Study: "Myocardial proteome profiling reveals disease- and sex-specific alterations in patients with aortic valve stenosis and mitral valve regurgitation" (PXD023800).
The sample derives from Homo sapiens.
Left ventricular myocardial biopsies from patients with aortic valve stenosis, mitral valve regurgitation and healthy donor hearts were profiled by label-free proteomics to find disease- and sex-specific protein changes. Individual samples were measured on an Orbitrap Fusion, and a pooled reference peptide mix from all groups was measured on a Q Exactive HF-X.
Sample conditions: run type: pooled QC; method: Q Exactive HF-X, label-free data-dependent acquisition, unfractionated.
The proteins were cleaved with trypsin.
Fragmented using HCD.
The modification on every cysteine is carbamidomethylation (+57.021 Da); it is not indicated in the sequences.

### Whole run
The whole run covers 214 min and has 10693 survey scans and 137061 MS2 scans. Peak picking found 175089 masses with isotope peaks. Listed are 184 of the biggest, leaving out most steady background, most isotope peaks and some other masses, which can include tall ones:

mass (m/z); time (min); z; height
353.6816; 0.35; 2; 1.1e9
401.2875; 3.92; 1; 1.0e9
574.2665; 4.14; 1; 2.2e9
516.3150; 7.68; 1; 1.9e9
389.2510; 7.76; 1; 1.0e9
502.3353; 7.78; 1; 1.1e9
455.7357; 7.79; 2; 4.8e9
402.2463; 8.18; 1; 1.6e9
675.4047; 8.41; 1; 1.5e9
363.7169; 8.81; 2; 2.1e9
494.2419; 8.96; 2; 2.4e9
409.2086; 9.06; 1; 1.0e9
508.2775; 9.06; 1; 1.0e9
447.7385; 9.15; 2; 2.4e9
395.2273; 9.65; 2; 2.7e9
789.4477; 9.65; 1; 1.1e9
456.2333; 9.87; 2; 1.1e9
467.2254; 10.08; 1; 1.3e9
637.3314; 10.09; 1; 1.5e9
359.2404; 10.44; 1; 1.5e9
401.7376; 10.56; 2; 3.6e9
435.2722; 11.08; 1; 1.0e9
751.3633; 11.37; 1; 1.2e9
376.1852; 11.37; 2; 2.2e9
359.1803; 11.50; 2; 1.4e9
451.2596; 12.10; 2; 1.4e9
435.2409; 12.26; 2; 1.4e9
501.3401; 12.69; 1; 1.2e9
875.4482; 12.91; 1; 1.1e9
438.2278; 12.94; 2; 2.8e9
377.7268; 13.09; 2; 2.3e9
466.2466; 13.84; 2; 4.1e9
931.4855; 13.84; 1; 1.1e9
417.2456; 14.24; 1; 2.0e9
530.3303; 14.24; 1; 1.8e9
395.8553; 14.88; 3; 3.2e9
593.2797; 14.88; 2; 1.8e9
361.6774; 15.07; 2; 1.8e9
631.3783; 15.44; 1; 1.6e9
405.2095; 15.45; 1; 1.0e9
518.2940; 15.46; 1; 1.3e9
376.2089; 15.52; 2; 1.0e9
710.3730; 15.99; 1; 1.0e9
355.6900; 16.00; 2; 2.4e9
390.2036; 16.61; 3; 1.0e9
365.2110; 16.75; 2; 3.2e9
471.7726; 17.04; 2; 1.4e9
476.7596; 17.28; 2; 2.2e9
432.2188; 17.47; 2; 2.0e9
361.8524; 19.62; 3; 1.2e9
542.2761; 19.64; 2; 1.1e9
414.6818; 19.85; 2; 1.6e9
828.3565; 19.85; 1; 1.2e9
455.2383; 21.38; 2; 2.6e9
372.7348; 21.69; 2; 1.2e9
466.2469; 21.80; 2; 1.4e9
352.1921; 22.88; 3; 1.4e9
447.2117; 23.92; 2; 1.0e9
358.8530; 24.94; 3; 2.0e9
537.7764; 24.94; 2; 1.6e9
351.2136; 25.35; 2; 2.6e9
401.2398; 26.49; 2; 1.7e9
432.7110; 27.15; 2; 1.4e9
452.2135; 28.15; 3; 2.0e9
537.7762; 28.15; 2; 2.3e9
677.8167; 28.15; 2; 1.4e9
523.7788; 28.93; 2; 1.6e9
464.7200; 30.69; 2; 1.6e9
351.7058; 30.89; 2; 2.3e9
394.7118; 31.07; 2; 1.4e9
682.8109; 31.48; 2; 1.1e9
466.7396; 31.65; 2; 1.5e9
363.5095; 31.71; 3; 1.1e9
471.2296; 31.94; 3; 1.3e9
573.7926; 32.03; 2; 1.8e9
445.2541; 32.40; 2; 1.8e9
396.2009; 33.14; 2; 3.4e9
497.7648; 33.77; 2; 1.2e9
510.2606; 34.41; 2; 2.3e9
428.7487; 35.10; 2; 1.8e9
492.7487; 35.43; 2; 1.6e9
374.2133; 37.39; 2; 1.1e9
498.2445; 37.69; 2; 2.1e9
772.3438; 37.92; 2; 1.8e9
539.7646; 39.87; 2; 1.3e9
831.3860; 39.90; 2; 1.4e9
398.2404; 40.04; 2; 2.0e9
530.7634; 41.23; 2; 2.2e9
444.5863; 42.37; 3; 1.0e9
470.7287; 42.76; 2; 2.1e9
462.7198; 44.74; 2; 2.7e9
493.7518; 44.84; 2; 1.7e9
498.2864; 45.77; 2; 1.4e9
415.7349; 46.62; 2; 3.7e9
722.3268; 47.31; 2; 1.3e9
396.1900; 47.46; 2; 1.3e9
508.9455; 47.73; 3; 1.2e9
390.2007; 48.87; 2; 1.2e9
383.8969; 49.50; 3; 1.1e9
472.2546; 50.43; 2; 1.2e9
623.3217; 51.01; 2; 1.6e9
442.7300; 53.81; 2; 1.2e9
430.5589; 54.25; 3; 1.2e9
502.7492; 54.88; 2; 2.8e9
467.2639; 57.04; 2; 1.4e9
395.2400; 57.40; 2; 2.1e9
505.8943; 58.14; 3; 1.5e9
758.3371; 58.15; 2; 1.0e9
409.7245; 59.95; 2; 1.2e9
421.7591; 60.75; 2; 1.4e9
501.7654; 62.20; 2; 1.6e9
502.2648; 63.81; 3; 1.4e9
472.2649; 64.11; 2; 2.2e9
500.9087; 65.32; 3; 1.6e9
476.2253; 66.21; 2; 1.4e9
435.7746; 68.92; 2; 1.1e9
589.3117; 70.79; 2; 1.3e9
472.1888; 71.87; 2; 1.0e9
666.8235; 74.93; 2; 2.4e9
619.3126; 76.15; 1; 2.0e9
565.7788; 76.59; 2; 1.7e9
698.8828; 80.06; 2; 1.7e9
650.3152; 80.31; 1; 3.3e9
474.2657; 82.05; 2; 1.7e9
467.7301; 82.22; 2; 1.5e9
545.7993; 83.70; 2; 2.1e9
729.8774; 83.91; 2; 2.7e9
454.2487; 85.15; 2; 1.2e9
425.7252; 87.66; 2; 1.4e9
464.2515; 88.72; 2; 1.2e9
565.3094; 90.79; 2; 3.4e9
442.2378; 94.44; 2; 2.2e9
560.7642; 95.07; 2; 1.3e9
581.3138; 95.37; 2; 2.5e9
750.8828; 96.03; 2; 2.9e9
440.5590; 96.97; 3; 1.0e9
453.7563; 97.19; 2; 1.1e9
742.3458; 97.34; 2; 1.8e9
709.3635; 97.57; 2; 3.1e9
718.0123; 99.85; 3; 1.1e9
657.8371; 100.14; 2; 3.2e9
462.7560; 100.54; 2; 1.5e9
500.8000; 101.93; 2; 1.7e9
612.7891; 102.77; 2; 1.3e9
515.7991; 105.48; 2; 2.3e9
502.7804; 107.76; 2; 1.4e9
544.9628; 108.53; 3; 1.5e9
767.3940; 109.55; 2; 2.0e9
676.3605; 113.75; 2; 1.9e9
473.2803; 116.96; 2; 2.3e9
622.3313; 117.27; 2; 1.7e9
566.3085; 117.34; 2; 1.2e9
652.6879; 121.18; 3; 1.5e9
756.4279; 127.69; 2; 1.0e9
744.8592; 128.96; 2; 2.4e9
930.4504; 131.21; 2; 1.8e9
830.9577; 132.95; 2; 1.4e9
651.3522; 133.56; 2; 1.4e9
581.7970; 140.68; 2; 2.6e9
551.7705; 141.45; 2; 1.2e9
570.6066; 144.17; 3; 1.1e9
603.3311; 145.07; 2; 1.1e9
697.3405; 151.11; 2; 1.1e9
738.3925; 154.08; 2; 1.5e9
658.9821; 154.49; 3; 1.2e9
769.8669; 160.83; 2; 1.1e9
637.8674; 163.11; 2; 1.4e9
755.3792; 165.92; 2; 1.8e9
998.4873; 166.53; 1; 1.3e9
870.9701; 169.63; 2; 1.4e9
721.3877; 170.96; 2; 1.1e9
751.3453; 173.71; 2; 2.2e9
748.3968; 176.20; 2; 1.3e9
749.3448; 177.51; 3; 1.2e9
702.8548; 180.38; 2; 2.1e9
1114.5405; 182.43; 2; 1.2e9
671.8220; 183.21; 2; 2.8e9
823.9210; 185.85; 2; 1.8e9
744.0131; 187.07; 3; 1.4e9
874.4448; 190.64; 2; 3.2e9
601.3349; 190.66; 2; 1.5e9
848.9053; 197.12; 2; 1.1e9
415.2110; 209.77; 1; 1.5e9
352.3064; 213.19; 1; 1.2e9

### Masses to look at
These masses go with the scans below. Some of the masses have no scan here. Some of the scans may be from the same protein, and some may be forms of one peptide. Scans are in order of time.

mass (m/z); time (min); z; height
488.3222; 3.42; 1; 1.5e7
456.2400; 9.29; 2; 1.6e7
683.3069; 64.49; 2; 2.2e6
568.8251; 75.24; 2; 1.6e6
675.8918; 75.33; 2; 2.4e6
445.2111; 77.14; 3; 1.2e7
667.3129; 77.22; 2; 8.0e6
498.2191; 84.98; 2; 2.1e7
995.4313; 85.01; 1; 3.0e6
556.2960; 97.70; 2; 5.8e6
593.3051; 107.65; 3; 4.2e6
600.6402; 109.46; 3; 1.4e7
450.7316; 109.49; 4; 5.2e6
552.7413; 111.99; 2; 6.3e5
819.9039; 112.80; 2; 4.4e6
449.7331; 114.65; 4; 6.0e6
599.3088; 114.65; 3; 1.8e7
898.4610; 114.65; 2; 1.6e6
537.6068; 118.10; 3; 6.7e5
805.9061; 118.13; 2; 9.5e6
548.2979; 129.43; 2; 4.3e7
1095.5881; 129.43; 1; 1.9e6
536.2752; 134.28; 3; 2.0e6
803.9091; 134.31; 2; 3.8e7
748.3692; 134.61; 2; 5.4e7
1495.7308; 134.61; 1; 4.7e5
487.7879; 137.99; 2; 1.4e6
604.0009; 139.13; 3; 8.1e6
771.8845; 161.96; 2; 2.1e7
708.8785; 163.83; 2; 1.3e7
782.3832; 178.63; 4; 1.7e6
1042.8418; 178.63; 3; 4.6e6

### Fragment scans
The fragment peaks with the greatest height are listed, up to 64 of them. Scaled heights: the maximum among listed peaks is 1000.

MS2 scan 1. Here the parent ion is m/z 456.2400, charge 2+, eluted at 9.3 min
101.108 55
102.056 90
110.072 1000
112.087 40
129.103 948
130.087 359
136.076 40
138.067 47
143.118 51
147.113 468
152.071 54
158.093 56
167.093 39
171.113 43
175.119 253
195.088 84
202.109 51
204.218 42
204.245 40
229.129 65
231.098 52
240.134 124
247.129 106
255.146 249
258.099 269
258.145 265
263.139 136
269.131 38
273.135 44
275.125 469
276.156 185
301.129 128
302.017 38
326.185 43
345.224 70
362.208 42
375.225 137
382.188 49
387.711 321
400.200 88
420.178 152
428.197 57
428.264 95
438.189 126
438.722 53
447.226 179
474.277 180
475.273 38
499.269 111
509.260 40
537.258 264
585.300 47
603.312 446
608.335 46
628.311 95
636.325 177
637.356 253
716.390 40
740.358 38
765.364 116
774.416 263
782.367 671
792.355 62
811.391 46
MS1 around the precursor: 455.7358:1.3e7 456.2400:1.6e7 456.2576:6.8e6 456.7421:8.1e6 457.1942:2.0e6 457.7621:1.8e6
Assigned peaks: 147.113 (y1); 276.156 (y2); 375.225 (y3); 637.356 (y5); 774.416 (y6); 387.711 (y6^2+); 275.125 (b2); 438.189 (b3); 537.258 (b4); 269.131 (b4^2+); 636.325 (b5); 765.364 (b6); 129.103 (y1-H2O); 130.087 (y1-NH3); 258.145 (y2-H2O); 420.178 (b3-H2O); 247.129 (a2); 509.260 (a4); 608.335 (a5); 263.139 (internal-YV); 273.135 (internal-HY-CO); 301.129 (internal-HY); 362.208 (internal-YVV); 400.200 (internal-HYV); 499.269 (internal-HYVV); 101.108 (imm(K)); 102.056 (imm(E)); 110.072 (imm(H)); 136.076 (imm(Y))
Putative peptide: HHYVVEK
Reliability: almost certain, 99%
From: Titin (TTN, Q8WZ42)

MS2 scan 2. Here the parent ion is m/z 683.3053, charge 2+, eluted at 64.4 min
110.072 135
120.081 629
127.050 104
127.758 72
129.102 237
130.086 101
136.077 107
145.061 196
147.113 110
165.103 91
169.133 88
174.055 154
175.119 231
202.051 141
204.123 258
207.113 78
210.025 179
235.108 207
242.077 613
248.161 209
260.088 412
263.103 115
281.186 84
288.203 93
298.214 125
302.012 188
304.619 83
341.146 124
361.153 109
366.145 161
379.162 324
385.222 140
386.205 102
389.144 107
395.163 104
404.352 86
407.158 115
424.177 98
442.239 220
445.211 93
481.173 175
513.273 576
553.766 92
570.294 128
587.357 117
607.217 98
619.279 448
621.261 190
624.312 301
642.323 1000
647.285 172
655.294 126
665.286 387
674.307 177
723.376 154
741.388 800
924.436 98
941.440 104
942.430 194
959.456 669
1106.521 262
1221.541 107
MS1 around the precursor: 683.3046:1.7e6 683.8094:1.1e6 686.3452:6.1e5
Assigned peaks: 147.113 (y1); 248.161 (y2); 385.222 (y3); 442.239 (y4); 513.273 (y5); 642.323 (y6); 741.388 (y7); 959.456 (y8); 1106.521 (y9); 553.766 (y9^2+); 1221.541 (y10); 145.061 (b2); 260.088 (b3); 407.158 (b4); 129.102 (y1-H2O); 130.086 (y1-NH3); 624.312 (y6-H2O); 723.376 (y7-H2O); 941.440 (y8-H2O); 942.430 (y8-NH3); 127.050 (b2-H2O); 242.077 (b3-H2O); 389.144 (b4-H2O); 607.217 (b5-H2O); 379.162 (a4); 674.307 (precursor-H2O^2+); 235.108 (internal-DF-CO); 263.103 (internal-DF); 366.145 (internal-FW(diox)); 481.173 (internal-DFW(diox)); 110.072 (imm(H)); 120.081 (imm(F))
Putative peptide: GSDFW(diox)VEAGHTK
Reliability: highly likely, 90%
From: Titin (TTN, Q8WZ42)

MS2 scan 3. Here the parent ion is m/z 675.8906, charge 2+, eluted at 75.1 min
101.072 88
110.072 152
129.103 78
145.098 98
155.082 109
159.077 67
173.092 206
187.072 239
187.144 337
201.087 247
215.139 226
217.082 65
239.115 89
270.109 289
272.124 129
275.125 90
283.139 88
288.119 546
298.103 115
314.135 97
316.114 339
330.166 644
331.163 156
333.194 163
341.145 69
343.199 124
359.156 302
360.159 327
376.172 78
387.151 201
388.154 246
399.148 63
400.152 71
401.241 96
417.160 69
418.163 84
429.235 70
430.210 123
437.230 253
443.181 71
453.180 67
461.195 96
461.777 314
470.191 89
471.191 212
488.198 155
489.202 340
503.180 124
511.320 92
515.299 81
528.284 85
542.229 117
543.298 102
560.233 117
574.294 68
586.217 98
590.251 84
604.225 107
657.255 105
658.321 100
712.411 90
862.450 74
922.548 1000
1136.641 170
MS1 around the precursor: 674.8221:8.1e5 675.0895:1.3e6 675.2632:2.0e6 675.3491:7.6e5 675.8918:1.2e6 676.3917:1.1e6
Assigned peaks: 712.411 (y7); 922.548 (y9); 461.777 (y9^2+); 1136.641 (y11); 215.139 (b2); 330.166 (b3); 429.235 (b4); 129.103 (y1-H2O); 187.144 (a2); 401.241 (a4)
Putative peptide: TIDVPISGRPAPK
Reliability: about even, 45%
From: Titin (TTN, Q8WZ42), if the peptide is right

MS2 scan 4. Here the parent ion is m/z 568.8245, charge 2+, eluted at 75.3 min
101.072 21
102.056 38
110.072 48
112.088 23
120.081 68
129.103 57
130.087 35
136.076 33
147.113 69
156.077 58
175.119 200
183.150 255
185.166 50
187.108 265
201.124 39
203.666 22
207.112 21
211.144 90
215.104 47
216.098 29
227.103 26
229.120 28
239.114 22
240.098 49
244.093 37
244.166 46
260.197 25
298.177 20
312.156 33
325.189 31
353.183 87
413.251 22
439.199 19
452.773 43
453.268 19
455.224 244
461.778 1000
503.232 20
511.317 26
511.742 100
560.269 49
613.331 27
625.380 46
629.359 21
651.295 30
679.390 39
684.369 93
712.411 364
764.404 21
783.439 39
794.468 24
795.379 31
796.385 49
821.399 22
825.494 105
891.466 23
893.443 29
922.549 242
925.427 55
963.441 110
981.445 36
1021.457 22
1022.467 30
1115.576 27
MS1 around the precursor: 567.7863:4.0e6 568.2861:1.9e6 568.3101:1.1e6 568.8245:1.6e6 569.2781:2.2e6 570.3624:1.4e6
Assigned peaks: 147.113 (y1); 244.166 (y2); 625.380 (y6); 712.411 (y7); 825.494 (y8); 413.251 (y8^2+); 922.549 (y9); 461.778 (y9^2+); 511.317 (y10^2+); 215.104 (b2); 312.156 (b3); 129.103 (y1-H2O); 130.087 (y1-NH3); 298.177 (y3-NH3); 452.773 (y9-H2O^2+); 453.268 (y9-NH3^2+); 187.108 (a2); 183.150 (internal-PI-CO); 201.124 (internal-IS); 211.144 (internal-PI); 112.088 (imm(R-NH3))
Putative peptide: DVPISGRPAPK
Reliability: almost certain, 99%
From: Titin (TTN, Q8WZ42)

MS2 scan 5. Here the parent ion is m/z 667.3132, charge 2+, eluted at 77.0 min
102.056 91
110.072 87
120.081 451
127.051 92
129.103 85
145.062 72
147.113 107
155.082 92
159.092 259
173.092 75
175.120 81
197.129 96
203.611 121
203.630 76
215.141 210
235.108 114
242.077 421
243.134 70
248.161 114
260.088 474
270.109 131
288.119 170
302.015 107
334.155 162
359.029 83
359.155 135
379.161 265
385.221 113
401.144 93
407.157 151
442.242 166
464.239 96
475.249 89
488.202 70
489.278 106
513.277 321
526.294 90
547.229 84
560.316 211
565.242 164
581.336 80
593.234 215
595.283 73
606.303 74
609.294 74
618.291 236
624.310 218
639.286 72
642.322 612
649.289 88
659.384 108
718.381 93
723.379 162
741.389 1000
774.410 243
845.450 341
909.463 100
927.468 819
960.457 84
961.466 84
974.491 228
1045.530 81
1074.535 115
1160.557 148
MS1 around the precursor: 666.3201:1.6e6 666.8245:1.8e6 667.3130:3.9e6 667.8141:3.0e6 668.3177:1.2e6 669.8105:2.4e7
Against scan 2, the neutral mass is about 31.98 Da lighter. Shared peaks include scan 2's b4, y1, y2, y3, y4, y5, y6 and y7. Moved by the same mass: that scan's y8 to 927.468, y9 to 1074.535.
Assigned peaks: 147.113 (y1); 248.161 (y2); 385.221 (y3); 442.242 (y4); 513.277 (y5); 642.322 (y6); 741.389 (y7); 927.468 (y8); 464.239 (y8^2+); 1074.535 (y9); 595.283 (y10^2+); 145.062 (b2); 260.088 (b3); 407.157 (b4); 593.234 (b5); 129.103 (y1-H2O); 624.310 (y6-H2O); 723.379 (y7-H2O); 909.463 (y8-H2O); 127.051 (b2-H2O); 242.077 (b3-H2O); 379.161 (a4); 565.242 (a5); 334.155 (internal-FW); 102.056 (imm(E)); 110.072 (imm(H)); 120.081 (imm(F)); 159.092 (imm(W))
Putative peptide: GSDFWVEAGHTK
Reliability: almost certain, 99%
From: Titin (TTN, Q8WZ42)
Another precursor seems to contribute: ATDAEADVASLNR/2 at m/z 666.82, with 173.092 (b2); 175.120 (y1); 288.119 (b3); 359.155 (b4); 488.202 (b5); 489.278 (y4); 560.316 (y5); 659.384 (y6); 774.410 (y7); 845.450 (y8); 974.491 (y9); 1045.530 (y10); 1160.557 (y11)

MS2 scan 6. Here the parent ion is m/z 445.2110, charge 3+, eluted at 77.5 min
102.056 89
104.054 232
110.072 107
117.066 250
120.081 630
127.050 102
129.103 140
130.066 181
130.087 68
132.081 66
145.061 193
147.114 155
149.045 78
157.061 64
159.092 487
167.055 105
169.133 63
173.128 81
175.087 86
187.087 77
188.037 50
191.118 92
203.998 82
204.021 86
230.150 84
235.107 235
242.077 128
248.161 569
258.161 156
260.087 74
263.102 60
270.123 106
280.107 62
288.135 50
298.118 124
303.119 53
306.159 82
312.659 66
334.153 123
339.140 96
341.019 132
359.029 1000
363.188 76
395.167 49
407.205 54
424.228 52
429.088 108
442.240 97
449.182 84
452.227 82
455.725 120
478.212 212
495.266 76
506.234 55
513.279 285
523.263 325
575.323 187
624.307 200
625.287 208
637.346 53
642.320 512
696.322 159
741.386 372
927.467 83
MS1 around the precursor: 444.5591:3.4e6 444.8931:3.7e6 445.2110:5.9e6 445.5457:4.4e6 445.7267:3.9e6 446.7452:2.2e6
The same neutral mass as scan 5, in a different charge state. The peaks in common include scan 5's b3, y1, y2, y4, y5, y6, y7 and y8.
Assigned peaks: 147.114 (y1); 248.161 (y2); 442.240 (y4); 513.279 (y5); 642.320 (y6); 741.386 (y7); 927.467 (y8); 145.061 (b2); 260.087 (b3); 129.103 (y1-H2O); 130.087 (y1-NH3); 230.150 (y2-H2O); 424.228 (y4-H2O); 495.266 (y5-H2O); 624.307 (y6-H2O); 625.287 (y6-NH3); 312.659 (y6-H2O^2+); 455.725 (y8-NH3^2+); 127.050 (b2-H2O); 242.077 (b3-H2O); 117.066 (a2); 235.107 (internal-DF-CO); 263.102 (internal-DF); 306.159 (internal-FW-CO); 334.153 (internal-FW); 395.167 (internal-EAGH); 449.182 (internal-DFW); 102.056 (imm(E)); 110.072 (imm(H)); 120.081 (imm(F)); 159.092 (imm(W))
Putative peptide: GSDFWVEAGHTK
Reliability: almost certain, 99%
From: Titin (TTN, Q8WZ42)
Another precursor seems to contribute: NSHIAIAFDDTK/3 at m/z 444.56, with 339.140 (b3); 363.188 (y3); 452.227 (b4); 478.212 (y4); 523.263 (b5); 696.322 (y6)

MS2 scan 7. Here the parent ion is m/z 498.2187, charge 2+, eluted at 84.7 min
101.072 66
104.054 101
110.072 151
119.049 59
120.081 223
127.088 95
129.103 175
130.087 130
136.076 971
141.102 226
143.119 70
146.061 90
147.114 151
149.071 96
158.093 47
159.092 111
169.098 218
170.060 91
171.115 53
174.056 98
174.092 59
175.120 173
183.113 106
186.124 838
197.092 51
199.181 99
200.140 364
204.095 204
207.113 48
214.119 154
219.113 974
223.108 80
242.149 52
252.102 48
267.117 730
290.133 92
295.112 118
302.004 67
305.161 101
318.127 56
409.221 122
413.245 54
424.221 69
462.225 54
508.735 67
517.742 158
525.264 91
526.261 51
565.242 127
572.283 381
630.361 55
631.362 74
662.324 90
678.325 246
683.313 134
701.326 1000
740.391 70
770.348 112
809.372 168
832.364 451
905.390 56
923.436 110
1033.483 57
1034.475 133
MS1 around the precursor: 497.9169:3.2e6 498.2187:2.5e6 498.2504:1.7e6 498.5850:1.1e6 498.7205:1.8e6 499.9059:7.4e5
Assigned peaks: 175.120 (y1); 409.221 (y3); 572.283 (y4); 701.326 (y5); 832.364 (y6); 295.112 (b2); 158.093 (y1-NH3); 305.161 (y2-NH3); 683.313 (y5-H2O); 267.117 (a2); 104.054 (imm(M)); 120.081 (imm(F)); 136.076 (imm(Y))
Putative peptide: YMEYSFR
Reliability: almost certain, 99%
From: Titin (TTN, Q8WZ42)

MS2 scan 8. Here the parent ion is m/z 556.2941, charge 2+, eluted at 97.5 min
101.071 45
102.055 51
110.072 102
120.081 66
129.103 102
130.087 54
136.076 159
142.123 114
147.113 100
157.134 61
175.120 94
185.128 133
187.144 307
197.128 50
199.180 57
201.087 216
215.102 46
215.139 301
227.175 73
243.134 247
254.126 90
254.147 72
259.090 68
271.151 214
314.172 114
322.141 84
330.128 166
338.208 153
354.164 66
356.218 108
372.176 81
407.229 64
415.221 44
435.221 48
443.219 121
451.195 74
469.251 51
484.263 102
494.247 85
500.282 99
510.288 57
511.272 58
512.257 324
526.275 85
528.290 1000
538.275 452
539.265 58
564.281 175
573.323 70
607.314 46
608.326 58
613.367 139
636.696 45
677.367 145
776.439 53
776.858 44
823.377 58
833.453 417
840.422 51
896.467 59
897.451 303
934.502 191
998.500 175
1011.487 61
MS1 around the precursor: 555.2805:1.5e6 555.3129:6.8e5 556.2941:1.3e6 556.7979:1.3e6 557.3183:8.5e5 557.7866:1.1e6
Assigned peaks: 175.120 (y1); 451.195 (y3); 564.281 (y4); 677.367 (y5); 840.422 (y6); 897.451 (y7); 998.500 (y8); 215.139 (b2); 435.221 (b4); 500.282 (y4-CH4SO); 613.367 (y5-CH4SO); 833.453 (y7-CH4SO); 934.502 (y8-CH4SO); 197.128 (b2-H2O); 254.147 (b3-H2O); 187.144 (a2); 407.229 (a4); 322.141 (internal-TGY); 338.208 (internal-LLE-H2O); 356.218 (internal-LLE); 102.055 (imm(E)); 136.076 (imm(Y))
Putative peptide: ITGYLLEM(ox)R
Reliability: almost certain, 99%
From: Titin (TTN, Q8WZ42)

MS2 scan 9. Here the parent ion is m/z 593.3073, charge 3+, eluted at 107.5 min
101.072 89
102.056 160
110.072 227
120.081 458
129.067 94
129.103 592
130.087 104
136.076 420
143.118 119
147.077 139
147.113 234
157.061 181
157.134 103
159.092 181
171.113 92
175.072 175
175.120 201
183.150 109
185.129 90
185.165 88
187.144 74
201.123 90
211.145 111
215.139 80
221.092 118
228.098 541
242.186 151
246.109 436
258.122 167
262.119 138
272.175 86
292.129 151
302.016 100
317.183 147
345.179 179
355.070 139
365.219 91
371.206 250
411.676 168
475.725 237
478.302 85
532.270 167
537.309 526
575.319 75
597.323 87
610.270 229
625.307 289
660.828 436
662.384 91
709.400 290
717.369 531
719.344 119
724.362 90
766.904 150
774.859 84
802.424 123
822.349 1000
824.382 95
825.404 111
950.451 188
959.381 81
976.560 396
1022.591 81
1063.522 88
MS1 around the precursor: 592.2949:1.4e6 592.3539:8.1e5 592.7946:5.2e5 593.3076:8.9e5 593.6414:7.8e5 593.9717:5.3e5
Assigned peaks: 175.120 (y1); 610.270 (y6); 822.349 (y8); 411.676 (y8^2+); 950.451 (y9); 475.725 (y9^2+); 1063.522 (y10); 532.270 (y10^2+); 625.307 (y11^2+); 660.828 (y12^2+); 717.369 (y13^2+); 766.904 (y14^2+); 802.424 (y15^2+); 175.072 (b2); 246.109 (b3); 345.179 (b4); 157.061 (b2-H2O); 228.098 (b3-H2O); 147.077 (a2); 317.183 (a4); 143.118 (internal-AV-CO); 157.134 (internal-LA-CO); 171.113 (internal-AV); 185.129 (internal-LA); 242.186 (internal-LK); 258.122 (internal-AW); 371.206 (internal-LAW); 110.072 (imm(H)); 159.092 (imm(W))
Putative peptide: SSAVLAWLKPDHD(-h2o)GGSR
Reliability: about even, 55%
Next best: SSAVLAWLKPDHDGGS(-h2o)R (less likely, 30%)
The site of the modification is ambiguous.
From: Titin (TTN, Q8WZ42)

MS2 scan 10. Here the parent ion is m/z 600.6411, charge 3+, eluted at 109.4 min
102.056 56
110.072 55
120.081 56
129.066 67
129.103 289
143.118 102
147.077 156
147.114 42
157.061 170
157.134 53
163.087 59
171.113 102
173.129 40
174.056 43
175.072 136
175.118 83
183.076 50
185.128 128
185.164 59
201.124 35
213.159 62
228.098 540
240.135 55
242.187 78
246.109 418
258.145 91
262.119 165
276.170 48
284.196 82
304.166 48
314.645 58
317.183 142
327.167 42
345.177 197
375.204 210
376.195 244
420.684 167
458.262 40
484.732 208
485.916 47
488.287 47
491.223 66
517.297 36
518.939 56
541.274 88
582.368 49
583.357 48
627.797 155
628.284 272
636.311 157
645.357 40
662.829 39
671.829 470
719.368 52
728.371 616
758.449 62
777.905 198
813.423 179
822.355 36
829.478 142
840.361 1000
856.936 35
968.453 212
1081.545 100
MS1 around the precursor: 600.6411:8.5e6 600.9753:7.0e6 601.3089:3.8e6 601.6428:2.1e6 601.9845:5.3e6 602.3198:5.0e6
Assigned peaks: 175.118 (y1); 376.195 (y4); 491.223 (y5); 628.284 (y6); 314.645 (y6^2+); 840.361 (y8); 420.684 (y8^2+); 968.453 (y9); 484.732 (y9^2+); 1081.545 (y10); 541.274 (y10^2+); 636.311 (y11^2+); 671.829 (y12^2+); 728.371 (y13^2+); 777.905 (y14^2+); 518.939 (y14^3+); 813.423 (y15^2+); 856.936 (y16^2+); 175.072 (b2); 246.109 (b3); 345.177 (b4); 458.262 (b5); 719.368 (b7); 822.355 (y8-H2O); 627.797 (y11-NH3^2+); 662.829 (y12-H2O^2+); 157.061 (b2-H2O); 228.098 (b3-H2O); 327.167 (b4-H2O); 147.077 (a2); 317.183 (a4); 143.118 (internal-AV-CO); 157.134 (internal-LA-CO); 171.113 (internal-AV); 185.128 (internal-LA); 185.164 (internal-VL-CO); 213.159 (internal-VL); 240.135 (internal-SAV-H2O); 242.187 (internal-LK); 258.145 (internal-SAV); 262.119 (internal-AW(kyn)); 276.170 (internal-W(kyn)L-CO); 284.196 (internal-AVL); 304.166 (internal-W(kyn)L); 375.204 (internal-LAW(kyn)); 488.287 (internal-LAW(kyn)L); 110.072 (imm(H))
Putative peptide: SSAVLAW(kyn)LKPDHDGGSR
Reliability: highly likely, 90%
From: Titin (TTN, Q8WZ42)

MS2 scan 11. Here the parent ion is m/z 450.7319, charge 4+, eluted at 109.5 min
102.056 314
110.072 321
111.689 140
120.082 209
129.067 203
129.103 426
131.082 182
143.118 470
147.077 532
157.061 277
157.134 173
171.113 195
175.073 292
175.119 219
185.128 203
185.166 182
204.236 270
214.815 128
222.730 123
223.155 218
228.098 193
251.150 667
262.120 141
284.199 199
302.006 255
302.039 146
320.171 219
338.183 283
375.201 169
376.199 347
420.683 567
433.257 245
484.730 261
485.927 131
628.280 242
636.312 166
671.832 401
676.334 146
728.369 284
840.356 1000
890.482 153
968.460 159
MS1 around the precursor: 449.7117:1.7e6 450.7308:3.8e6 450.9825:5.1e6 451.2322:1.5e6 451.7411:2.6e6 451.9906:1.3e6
Same neutral mass as scan 10, at another charge and at about the same time. The peaks in common include that scan's y6, y8, y8^2+, y9, y9^2+, y11^2+, y12^2+ and y13^2+.
Assigned peaks: 175.119 (y1); 376.199 (y4); 628.280 (y6); 840.356 (y8); 420.683 (y8^2+); 968.460 (y9); 484.730 (y9^2+); 636.312 (y11^2+); 671.832 (y12^2+); 728.369 (y13^2+); 175.073 (b2); 157.061 (b2-H2O); 228.098 (b3-H2O); 147.077 (a2); 143.118 (internal-AV-CO); 157.134 (internal-LA-CO); 171.113 (internal-AV); 185.128 (internal-LA); 262.120 (internal-AW(kyn)); 284.199 (internal-AVL); 375.201 (internal-LAW(kyn)); 110.072 (imm(H))
Putative peptide: SSAVLAW(kyn)LKPDHDGGSR
Reliability: highly likely, 90%
From: Titin (TTN, Q8WZ42)

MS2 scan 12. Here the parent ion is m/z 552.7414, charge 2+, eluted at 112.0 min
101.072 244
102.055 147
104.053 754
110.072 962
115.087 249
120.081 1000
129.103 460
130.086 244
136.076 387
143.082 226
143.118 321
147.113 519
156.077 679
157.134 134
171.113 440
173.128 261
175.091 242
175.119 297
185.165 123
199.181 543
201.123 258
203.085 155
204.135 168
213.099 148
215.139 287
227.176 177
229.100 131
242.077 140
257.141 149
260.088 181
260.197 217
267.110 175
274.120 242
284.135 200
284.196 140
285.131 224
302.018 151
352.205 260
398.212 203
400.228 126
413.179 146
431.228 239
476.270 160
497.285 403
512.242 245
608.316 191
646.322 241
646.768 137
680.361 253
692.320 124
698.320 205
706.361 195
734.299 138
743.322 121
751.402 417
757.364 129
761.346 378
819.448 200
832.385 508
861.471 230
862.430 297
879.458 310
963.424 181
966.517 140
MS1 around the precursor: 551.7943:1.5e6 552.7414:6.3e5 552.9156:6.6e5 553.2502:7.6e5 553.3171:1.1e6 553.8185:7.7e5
Relative to scan 6, this peptide measures about 229.14 Da lighter. The peaks in common include that scan's b3. Shifted by that mass: scan 6's y4 to 213.099 (y2 here), y5 to 284.135 (y3 here), y6 to 413.179 (y4 here), y7 to 512.242 (y5 here), y8 to 698.320 (y6 here).
Assigned peaks: 156.077 (y1); 213.099 (y2); 284.135 (y3); 413.179 (y4); 512.242 (y5); 698.320 (y6); 260.088 (b3); 242.077 (b3-H2O); 102.055 (imm(E)); 110.072 (imm(H)); 120.081 (imm(F))
Putative peptide: GSDFWVEAGH
Reliability: highly likely, 95%
From: Titin (TTN, Q8WZ42)

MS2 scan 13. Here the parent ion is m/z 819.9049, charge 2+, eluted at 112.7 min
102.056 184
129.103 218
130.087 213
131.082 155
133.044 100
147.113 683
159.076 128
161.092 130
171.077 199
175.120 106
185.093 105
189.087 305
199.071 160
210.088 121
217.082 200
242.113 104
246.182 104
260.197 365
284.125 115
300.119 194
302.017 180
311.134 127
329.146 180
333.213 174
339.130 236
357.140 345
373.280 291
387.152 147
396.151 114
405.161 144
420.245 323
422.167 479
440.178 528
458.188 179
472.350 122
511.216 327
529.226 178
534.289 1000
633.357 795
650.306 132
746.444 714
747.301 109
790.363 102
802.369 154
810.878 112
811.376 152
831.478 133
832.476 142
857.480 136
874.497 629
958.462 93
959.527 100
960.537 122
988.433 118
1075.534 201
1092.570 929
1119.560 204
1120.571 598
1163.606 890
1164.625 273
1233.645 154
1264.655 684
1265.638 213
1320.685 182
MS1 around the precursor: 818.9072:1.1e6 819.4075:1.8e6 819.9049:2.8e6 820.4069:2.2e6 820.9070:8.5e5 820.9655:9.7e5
Assigned peaks: 147.113 (y1); 246.182 (y2); 333.213 (y3); 420.245 (y4); 534.289 (y5); 633.357 (y6); 746.444 (y7); 874.497 (y8); 1092.570 (y9); 1163.606 (y10); 1264.655 (y11); 217.082 (b2); 129.103 (y1-H2O); 130.087 (y1-NH3); 857.480 (y8-NH3); 1075.534 (y9-NH3); 199.071 (b2-H2O); 357.140 (b4-H2O); 458.188 (b5-H2O); 529.226 (b6-H2O); 747.301 (b7-H2O); 988.433 (b9-H2O); 102.056 (a1); 189.087 (a2); 131.082 (internal-GT-CO); 159.076 (internal-GT)
Putative peptide: ESGTTAW(diox)QLVNSSVK
Reliability: highly likely, 90%
From: Titin (TTN, Q8WZ42)

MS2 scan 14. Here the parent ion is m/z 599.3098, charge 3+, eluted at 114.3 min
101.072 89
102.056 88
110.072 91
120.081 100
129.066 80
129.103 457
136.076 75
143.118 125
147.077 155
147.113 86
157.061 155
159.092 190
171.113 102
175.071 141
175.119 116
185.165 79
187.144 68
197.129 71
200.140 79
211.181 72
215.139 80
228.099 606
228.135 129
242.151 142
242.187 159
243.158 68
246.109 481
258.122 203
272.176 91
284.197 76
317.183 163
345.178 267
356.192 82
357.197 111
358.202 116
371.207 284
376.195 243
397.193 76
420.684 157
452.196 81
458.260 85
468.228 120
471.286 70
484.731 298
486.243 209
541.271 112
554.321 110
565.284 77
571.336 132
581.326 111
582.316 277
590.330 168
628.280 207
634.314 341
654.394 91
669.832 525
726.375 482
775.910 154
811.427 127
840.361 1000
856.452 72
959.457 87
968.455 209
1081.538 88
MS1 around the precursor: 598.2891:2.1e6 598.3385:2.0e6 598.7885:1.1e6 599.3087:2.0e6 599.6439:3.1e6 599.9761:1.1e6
Relative to scan 11, this peptide measures about 3.99 Da lighter. Shared peaks include scan 11's b2, y1, y4, y6, y8, y8^2+, y9 and y9^2+. Moved by the same mass, divided by the ion's charge: that scan's y11^2+ to 634.314, y12^2+ to 669.832, y13^2+ to 726.375.
Assigned peaks: 175.119 (y1); 376.195 (y4); 628.280 (y6); 840.361 (y8); 420.684 (y8^2+); 968.455 (y9); 484.731 (y9^2+); 1081.538 (y10); 541.271 (y10^2+); 634.314 (y11^2+); 669.832 (y12^2+); 726.375 (y13^2+); 775.910 (y14^2+); 811.427 (y15^2+); 175.071 (b2); 246.109 (b3); 345.178 (b4); 458.260 (b5); 157.061 (b2-H2O); 228.099 (b3-H2O); 147.077 (a2); 317.183 (a4); 143.118 (internal-AV-CO); 171.113 (internal-AV); 242.187 (internal-LK); 258.122 (internal-AW); 284.197 (internal-AVL); 371.207 (internal-LAW); 110.072 (imm(H)); 159.092 (imm(W))
Putative peptide: SSAVLAWLKPDHDGGSR
Reliability: almost certain, 99%
From: Titin (TTN, Q8WZ42)

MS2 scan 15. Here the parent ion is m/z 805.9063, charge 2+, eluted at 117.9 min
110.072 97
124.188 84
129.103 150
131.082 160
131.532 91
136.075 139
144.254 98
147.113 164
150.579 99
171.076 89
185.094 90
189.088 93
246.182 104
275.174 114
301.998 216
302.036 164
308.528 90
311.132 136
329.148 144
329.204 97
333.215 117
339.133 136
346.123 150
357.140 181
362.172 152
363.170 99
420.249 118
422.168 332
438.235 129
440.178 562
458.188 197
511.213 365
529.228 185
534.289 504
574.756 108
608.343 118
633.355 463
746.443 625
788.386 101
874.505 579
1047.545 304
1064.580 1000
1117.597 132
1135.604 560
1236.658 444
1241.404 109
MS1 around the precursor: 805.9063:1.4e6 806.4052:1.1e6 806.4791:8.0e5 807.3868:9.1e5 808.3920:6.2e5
Compared with scan 13, the neutral mass is about 28.00 Da lighter. Shared peaks include that scan's y1, y2, y3, y4, y5, y6, y7 and y8. Shifted by that mass: that scan's y9 to 1064.580, y10 to 1135.604, y11 to 1236.658.
Assigned peaks: 147.113 (y1); 246.182 (y2); 333.215 (y3); 420.249 (y4); 534.289 (y5); 633.355 (y6); 746.443 (y7); 874.505 (y8); 1064.580 (y9); 1135.604 (y10); 1236.658 (y11); 129.103 (y1-H2O); 1047.545 (y9-NH3); 1117.597 (y10-H2O); 357.140 (b4-H2O); 458.188 (b5-H2O); 529.228 (b6-H2O); 189.088 (a2); 363.170 (internal-TAW(kyn))
Putative peptide: ESGTTAW(kyn)QLVNSSVK
Reliability: highly likely, 90%
From: Titin (TTN, Q8WZ42)

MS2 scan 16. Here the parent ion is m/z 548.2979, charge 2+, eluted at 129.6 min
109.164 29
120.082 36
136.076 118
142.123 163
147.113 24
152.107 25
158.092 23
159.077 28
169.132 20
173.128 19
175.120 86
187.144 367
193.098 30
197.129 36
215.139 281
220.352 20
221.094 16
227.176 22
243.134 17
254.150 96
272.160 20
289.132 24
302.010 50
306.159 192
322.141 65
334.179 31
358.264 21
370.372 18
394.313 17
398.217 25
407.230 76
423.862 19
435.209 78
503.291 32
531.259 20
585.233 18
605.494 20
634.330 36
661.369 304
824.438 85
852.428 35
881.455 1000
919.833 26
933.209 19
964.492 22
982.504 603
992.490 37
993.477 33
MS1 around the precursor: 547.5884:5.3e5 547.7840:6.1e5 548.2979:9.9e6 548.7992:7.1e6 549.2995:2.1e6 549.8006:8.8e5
Against scan 8, the neutral mass is about 15.99 Da lighter. Shared peaks include scan 8's b2 and y1. Shifted by that mass: scan 8's y5 to 661.369, y6 to 824.438, y7 to 881.455, y8 to 982.504.
Assigned peaks: 175.120 (y1); 306.159 (y2); 661.369 (y5); 824.438 (y6); 881.455 (y7); 982.504 (y8); 215.139 (b2); 272.160 (b3); 158.092 (y1-NH3); 289.132 (y2-NH3); 531.259 (y4-NH3); 964.492 (y8-H2O); 197.129 (b2-H2O); 254.150 (b3-H2O); 187.144 (a2); 159.077 (internal-TG); 193.098 (internal-GY-CO); 221.094 (internal-GY); 227.176 (internal-LL); 243.134 (internal-LE); 322.141 (internal-TGY); 334.179 (internal-GYL); 136.076 (imm(Y))
Putative peptide: ITGYLLEMR
Reliability: almost certain, 99%
From: Titin (TTN, Q8WZ42)

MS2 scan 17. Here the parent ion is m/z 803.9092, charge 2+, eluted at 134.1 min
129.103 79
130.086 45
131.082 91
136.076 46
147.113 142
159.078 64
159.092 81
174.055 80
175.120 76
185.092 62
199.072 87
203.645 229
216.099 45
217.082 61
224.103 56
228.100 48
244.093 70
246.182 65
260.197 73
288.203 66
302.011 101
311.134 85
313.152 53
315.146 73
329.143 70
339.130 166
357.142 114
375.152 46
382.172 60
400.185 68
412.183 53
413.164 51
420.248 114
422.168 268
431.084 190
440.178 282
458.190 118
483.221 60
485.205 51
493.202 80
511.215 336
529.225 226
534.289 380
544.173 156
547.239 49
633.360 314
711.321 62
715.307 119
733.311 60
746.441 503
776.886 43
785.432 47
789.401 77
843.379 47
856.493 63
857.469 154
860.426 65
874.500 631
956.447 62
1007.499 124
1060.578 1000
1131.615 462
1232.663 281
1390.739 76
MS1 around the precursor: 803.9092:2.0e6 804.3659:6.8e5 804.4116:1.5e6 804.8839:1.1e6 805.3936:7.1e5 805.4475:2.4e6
Against scan 15, this peptide measures about 3.99 Da lighter. Recurring here: scan 15's y1, y2, y4, y5, y6, y7 and y8. Shifted by that mass: scan 15's y9 to 1060.578, y10 to 1131.615, y11 to 1232.663.
Assigned peaks: 147.113 (y1); 246.182 (y2); 420.248 (y4); 534.289 (y5); 633.360 (y6); 746.441 (y7); 874.500 (y8); 1060.578 (y9); 1131.615 (y10); 1232.663 (y11); 1390.739 (y13); 217.082 (b2); 375.152 (b4); 547.239 (b6); 733.311 (b7); 129.103 (y1-H2O); 130.086 (y1-NH3); 856.493 (y8-H2O); 857.469 (y8-NH3); 199.072 (b2-H2O); 357.142 (b4-H2O); 458.190 (b5-H2O); 529.225 (b6-H2O); 715.307 (b7-H2O); 956.447 (b9-H2O); 131.082 (internal-GT-CO); 159.078 (internal-GT); 315.146 (internal-WQ); 159.092 (imm(W))
Putative peptide: ESGTTAWQLVNSSVK
Reliability: almost certain, 99%
From: Titin (TTN, Q8WZ42)

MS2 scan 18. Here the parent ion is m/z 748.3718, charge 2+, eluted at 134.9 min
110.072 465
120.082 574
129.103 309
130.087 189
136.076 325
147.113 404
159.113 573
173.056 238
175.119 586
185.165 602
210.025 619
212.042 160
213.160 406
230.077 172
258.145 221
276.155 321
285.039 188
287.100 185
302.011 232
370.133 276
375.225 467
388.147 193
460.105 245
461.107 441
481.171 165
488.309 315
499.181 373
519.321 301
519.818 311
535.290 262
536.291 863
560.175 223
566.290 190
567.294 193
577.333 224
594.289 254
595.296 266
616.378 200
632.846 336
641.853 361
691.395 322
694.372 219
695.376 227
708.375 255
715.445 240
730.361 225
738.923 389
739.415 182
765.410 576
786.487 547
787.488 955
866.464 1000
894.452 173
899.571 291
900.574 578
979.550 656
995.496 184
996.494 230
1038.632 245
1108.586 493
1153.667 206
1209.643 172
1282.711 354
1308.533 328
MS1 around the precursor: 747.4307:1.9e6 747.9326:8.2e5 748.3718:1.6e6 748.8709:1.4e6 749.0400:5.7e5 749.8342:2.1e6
Assigned peaks: 147.113 (y1); 276.155 (y2); 375.225 (y3); 488.309 (y4); 765.410 (y6); 866.464 (y7); 979.550 (y8); 1108.586 (y9); 1209.643 (y10); 173.056 (b2); 230.077 (b3); 287.100 (b4); 388.147 (b5); 129.103 (y1-H2O); 130.087 (y1-NH3); 258.145 (y2-H2O); 370.133 (b5-H2O); 499.181 (b6-H2O); 136.076 (imm(Y))
Putative peptide: DGGGTEITNYIVEK
Reliability: almost certain, 99%
From: Titin (TTN, Q8WZ42)

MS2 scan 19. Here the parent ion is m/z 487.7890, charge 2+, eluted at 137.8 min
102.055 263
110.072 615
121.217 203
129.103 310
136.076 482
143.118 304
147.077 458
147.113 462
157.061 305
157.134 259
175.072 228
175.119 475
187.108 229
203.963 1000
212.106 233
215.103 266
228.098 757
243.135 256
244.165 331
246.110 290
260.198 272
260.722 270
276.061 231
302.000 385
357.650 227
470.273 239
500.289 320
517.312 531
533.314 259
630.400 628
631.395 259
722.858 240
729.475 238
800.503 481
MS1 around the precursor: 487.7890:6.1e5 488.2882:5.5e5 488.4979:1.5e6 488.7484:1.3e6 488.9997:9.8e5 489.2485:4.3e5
Against scan 14, this peptide measures about 821.34 Da lighter. Shared peaks include scan 14's b2 and b3. Shifted by that mass: scan 14's y9 to 147.113 (y1 here), y10 to 260.198 (y2 here).
Assigned peaks: 147.113 (y1); 260.198 (y2); 517.312 (y4); 630.400 (y5); 729.475 (y6); 800.503 (y7); 175.072 (b2); 246.110 (b3); 129.103 (y1-H2O); 500.289 (y4-NH3); 157.061 (b2-H2O); 228.098 (b3-H2O); 147.077 (a2)
Putative peptide: SSAVLAWLK
Reliability: almost certain, 99%
From: Titin (TTN, Q8WZ42)

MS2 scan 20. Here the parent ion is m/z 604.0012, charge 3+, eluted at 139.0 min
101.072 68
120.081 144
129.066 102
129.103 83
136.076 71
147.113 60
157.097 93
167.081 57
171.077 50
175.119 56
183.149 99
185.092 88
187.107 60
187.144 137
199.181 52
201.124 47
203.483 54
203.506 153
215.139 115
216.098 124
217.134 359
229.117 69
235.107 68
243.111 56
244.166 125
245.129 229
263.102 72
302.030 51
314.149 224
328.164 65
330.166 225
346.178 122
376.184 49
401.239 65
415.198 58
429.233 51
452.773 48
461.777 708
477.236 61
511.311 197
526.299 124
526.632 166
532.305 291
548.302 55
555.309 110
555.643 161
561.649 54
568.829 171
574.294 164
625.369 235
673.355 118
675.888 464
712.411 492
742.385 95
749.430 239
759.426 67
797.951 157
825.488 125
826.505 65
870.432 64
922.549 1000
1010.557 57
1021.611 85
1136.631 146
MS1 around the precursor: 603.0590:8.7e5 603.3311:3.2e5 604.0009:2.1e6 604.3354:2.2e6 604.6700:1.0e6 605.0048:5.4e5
Relative to scan 4, this peptide measures about 673.35 Da heavier. Recurring here: that scan's y1, y2, y6, y7, y8, y9, y9^2+ and y10^2+.
Assigned peaks: 147.113 (y1); 244.166 (y2); 625.369 (y6); 712.411 (y7); 825.488 (y8); 922.549 (y9); 461.777 (y9^2+); 1021.611 (y10); 511.311 (y10^2+); 1136.631 (y11); 568.829 (y11^2+); 675.888 (y13^2+); 749.430 (y14^2+); 797.951 (y15^2+); 532.305 (y15^3+); 129.066 (b2); 216.098 (b3); 129.103 (y1-H2O); 452.773 (y9-H2O^2+); 870.432 (b9-H2O); 101.072 (a2); 157.097 (internal-SP-CO); 167.081 (internal-SP-H2O); 185.092 (internal-SP); 187.144 (internal-TI-CO); 201.124 (internal-IS); 215.139 (internal-TI); 217.134 (internal-PF-CO); 229.117 (internal-ID); 245.129 (internal-PF); 328.164 (internal-PFT-H2O); 330.166 (internal-TID); 346.178 (internal-PFT); 429.233 (internal-TIDV); 477.236 (internal-FTID); 673.355 (internal-PFTIDV); 120.081 (imm(F))
Putative peptide: AGSPFTIDVPISGRPAPK
Reliability: almost certain, 99%
From: Titin (TTN, Q8WZ42)

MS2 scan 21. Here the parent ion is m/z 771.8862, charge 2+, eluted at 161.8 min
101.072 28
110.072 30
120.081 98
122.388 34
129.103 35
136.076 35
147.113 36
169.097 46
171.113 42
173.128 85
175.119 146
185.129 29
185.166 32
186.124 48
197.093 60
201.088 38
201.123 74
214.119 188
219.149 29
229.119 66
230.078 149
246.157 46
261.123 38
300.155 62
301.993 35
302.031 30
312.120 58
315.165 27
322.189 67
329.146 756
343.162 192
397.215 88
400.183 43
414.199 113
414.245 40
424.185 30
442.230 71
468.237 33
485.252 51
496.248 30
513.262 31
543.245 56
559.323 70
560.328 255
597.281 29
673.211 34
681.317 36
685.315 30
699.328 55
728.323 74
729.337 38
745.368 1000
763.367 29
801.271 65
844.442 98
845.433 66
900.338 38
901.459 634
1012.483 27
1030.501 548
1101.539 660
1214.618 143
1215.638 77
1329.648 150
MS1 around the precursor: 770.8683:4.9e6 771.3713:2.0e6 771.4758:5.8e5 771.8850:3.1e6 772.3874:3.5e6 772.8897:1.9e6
Assigned peaks: 175.119 (y1); 322.189 (y2); 485.252 (y3); 745.368 (y5); 844.442 (y6); 901.459 (y7); 1030.501 (y8); 1101.539 (y9); 1214.618 (y10); 1329.648 (y11); 214.119 (b2); 329.146 (b3); 442.230 (b4); 699.328 (b7); 1012.483 (y8-H2O); 197.093 (b2-NH3); 312.120 (b3-NH3); 681.317 (b7-H2O); 186.124 (a2); 763.367 (precursor-NH3^2+); 185.129 (internal-LA); 201.088 (internal-AE); 201.123 (internal-DL-CO); 229.119 (internal-DL); 230.078 (internal-ND); 261.123 (internal-PY); 300.155 (internal-DLA); 343.162 (internal-NDL); 414.199 (internal-NDLA); 424.185 (internal-PYY); 120.081 (imm(F)); 136.076 (imm(Y))
Putative peptide: VNDLAEGVPYYFR
Reliability: almost certain, 99%
From: Titin (TTN, Q8WZ42)

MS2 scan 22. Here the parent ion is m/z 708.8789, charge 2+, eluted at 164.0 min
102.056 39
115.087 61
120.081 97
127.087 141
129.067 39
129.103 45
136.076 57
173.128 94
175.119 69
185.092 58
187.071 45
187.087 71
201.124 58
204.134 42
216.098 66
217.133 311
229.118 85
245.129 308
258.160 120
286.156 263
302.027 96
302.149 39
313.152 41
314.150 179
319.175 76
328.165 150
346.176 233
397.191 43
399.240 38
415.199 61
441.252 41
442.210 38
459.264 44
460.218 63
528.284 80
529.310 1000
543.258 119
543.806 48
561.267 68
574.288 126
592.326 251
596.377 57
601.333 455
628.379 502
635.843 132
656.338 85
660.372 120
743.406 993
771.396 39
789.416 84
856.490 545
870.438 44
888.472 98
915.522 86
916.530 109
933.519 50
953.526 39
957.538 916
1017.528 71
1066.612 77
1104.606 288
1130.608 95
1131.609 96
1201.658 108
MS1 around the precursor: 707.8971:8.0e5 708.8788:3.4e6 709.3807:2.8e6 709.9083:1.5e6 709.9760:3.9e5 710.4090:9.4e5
Relative to scan 20, the neutral mass is about 393.24 Da lighter. Recurring here: that scan's b2 and b3. Shifted by that mass, divided by the ion's charge: scan 20's y7 to 319.175 (y3 here), y9 to 529.310 (y5 here), y10 to 628.379 (y6 here), y11 to 743.406 (y7 here), y15^2+ to 601.333 (y11^2+ here).
Assigned peaks: 175.119 (y1); 319.175 (y3); 529.310 (y5); 628.379 (y6); 743.406 (y7); 856.490 (y8); 957.538 (y9); 1104.606 (y10); 1201.658 (y11); 601.333 (y11^2+); 129.067 (b2); 216.098 (b3); 313.152 (b4); 460.218 (b5); 561.267 (b6); 302.149 (y3-NH3); 543.806 (y10-H2O^2+); 592.326 (y11-H2O^2+); 635.843 (y12-H2O^2+); 442.210 (b5-H2O); 543.258 (b6-H2O); 656.338 (b7-H2O); 870.438 (b9-H2O); 173.128 (internal-IS-CO); 185.092 (internal-SP); 201.124 (internal-IS); 217.133 (internal-PF-CO); 229.118 (internal-ID); 245.129 (internal-PF); 328.165 (internal-PFT-H2O); 346.176 (internal-PFT); 459.264 (internal-PFTI); 574.288 (internal-PFTID); 120.081 (imm(F))
Putative peptide: AGSPFTIDVPISGR
Reliability: almost certain, 99%
From: Titin (TTN, Q8WZ42)

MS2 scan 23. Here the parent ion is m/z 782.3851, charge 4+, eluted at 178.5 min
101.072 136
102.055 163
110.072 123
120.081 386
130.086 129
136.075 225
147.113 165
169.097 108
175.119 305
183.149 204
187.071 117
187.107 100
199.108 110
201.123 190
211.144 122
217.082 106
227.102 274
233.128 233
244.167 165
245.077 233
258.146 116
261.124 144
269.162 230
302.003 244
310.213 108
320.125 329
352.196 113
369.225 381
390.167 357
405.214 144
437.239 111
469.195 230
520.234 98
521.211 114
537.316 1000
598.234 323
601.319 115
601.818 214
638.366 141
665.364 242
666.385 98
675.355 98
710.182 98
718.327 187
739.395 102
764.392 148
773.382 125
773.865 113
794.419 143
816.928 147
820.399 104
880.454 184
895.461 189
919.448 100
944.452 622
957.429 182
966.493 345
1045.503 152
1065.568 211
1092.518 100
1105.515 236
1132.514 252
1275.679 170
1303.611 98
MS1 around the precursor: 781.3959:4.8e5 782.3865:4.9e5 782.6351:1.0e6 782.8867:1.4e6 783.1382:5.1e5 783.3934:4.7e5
Assigned peaks: 175.119 (y1); 369.225 (y3); 537.316 (y5); 269.162 (y5^2+); 665.364 (y6); 794.419 (y7); 895.461 (y8); 966.493 (y9); 1065.568 (y10); 638.366 (y12^2+); 816.928 (y15^2+); 187.107 (b2); 258.146 (b3); 820.399 (b8); 919.448 (b9); 1105.515 (b11); 352.196 (y3-NH3); 169.097 (b2-H2O); 310.213 (internal-PIV); 390.167 (internal-EPY); 437.239 (internal-PEPI); 521.211 (internal-PYEM); 101.072 (imm(Q)); 102.055 (imm(E)); 136.075 (imm(Y))
Putative peptide: VSAVNEYGVGEPYEMPEPIVATEQPAPPR
Reliability: almost certain, 99%
From: Titin (TTN, Q8WZ42)

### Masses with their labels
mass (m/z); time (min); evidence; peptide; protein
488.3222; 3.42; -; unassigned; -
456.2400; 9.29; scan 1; HHYVVEK; TTN
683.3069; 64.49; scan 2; GSDFW(diox)VEAGHTK; TTN
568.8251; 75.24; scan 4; DVPISGRPAPK; TTN
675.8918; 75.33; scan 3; TIDVPISGRPAPK (only a guess); TTN, if the peptide is right
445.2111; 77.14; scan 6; GSDFWVEAGHTK; TTN
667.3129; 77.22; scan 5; GSDFWVEAGHTK; TTN
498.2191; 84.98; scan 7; YMEYSFR; TTN
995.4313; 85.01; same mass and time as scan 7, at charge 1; YMEYSFR; TTN
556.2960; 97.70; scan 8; ITGYLLEM(ox)R; TTN
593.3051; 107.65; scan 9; SSAVLAWLKPDHD(-h2o)GGSR (site uncertain); TTN
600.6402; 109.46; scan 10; SSAVLAW(kyn)LKPDHDGGSR; TTN
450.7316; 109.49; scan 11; SSAVLAW(kyn)LKPDHDGGSR; TTN
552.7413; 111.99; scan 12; GSDFWVEAGH; TTN
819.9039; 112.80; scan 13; ESGTTAW(diox)QLVNSSVK; TTN
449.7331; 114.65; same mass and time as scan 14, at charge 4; SSAVLAWLKPDHDGGSR; TTN
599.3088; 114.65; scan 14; SSAVLAWLKPDHDGGSR; TTN
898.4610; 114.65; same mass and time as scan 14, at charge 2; SSAVLAWLKPDHDGGSR; TTN
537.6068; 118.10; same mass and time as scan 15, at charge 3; ESGTTAW(kyn)QLVNSSVK; TTN
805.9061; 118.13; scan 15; ESGTTAW(kyn)QLVNSSVK; TTN
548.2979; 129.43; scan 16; ITGYLLEMR; TTN
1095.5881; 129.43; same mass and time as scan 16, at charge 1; ITGYLLEMR; TTN
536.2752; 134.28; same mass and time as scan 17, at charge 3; ESGTTAWQLVNSSVK; TTN
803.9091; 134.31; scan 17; ESGTTAWQLVNSSVK; TTN
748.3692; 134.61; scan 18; DGGGTEITNYIVEK; TTN
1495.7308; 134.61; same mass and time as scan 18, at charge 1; DGGGTEITNYIVEK; TTN
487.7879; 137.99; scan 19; SSAVLAWLK; TTN
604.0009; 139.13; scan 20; AGSPFTIDVPISGRPAPK; TTN
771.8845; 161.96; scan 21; VNDLAEGVPYYFR; TTN
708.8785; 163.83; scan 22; AGSPFTIDVPISGR; TTN
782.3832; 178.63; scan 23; VSAVNEYGVGEPYEMPEPIVATEQPAPPR; TTN
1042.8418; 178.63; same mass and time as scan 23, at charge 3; VSAVNEYGVGEPYEMPEPIVATEQPAPPR; TTN

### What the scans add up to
- Scans 1, 2, 4, 5, 6, 7, 8, 9, 10, 11, 12, 13, 14, 15, 16, 17, 18, 19, 20, 21, 22 and 23: 14 peptides of Titin (TTN, Q8WZ42). These scans cover residues 29408-29414, 29436-29477, 29487-29512, 29515-29526, 29588-29605, 29694-29707, 29709-29723 and 29735-29741 of its 34350 residues. Scan 3 may belong here too.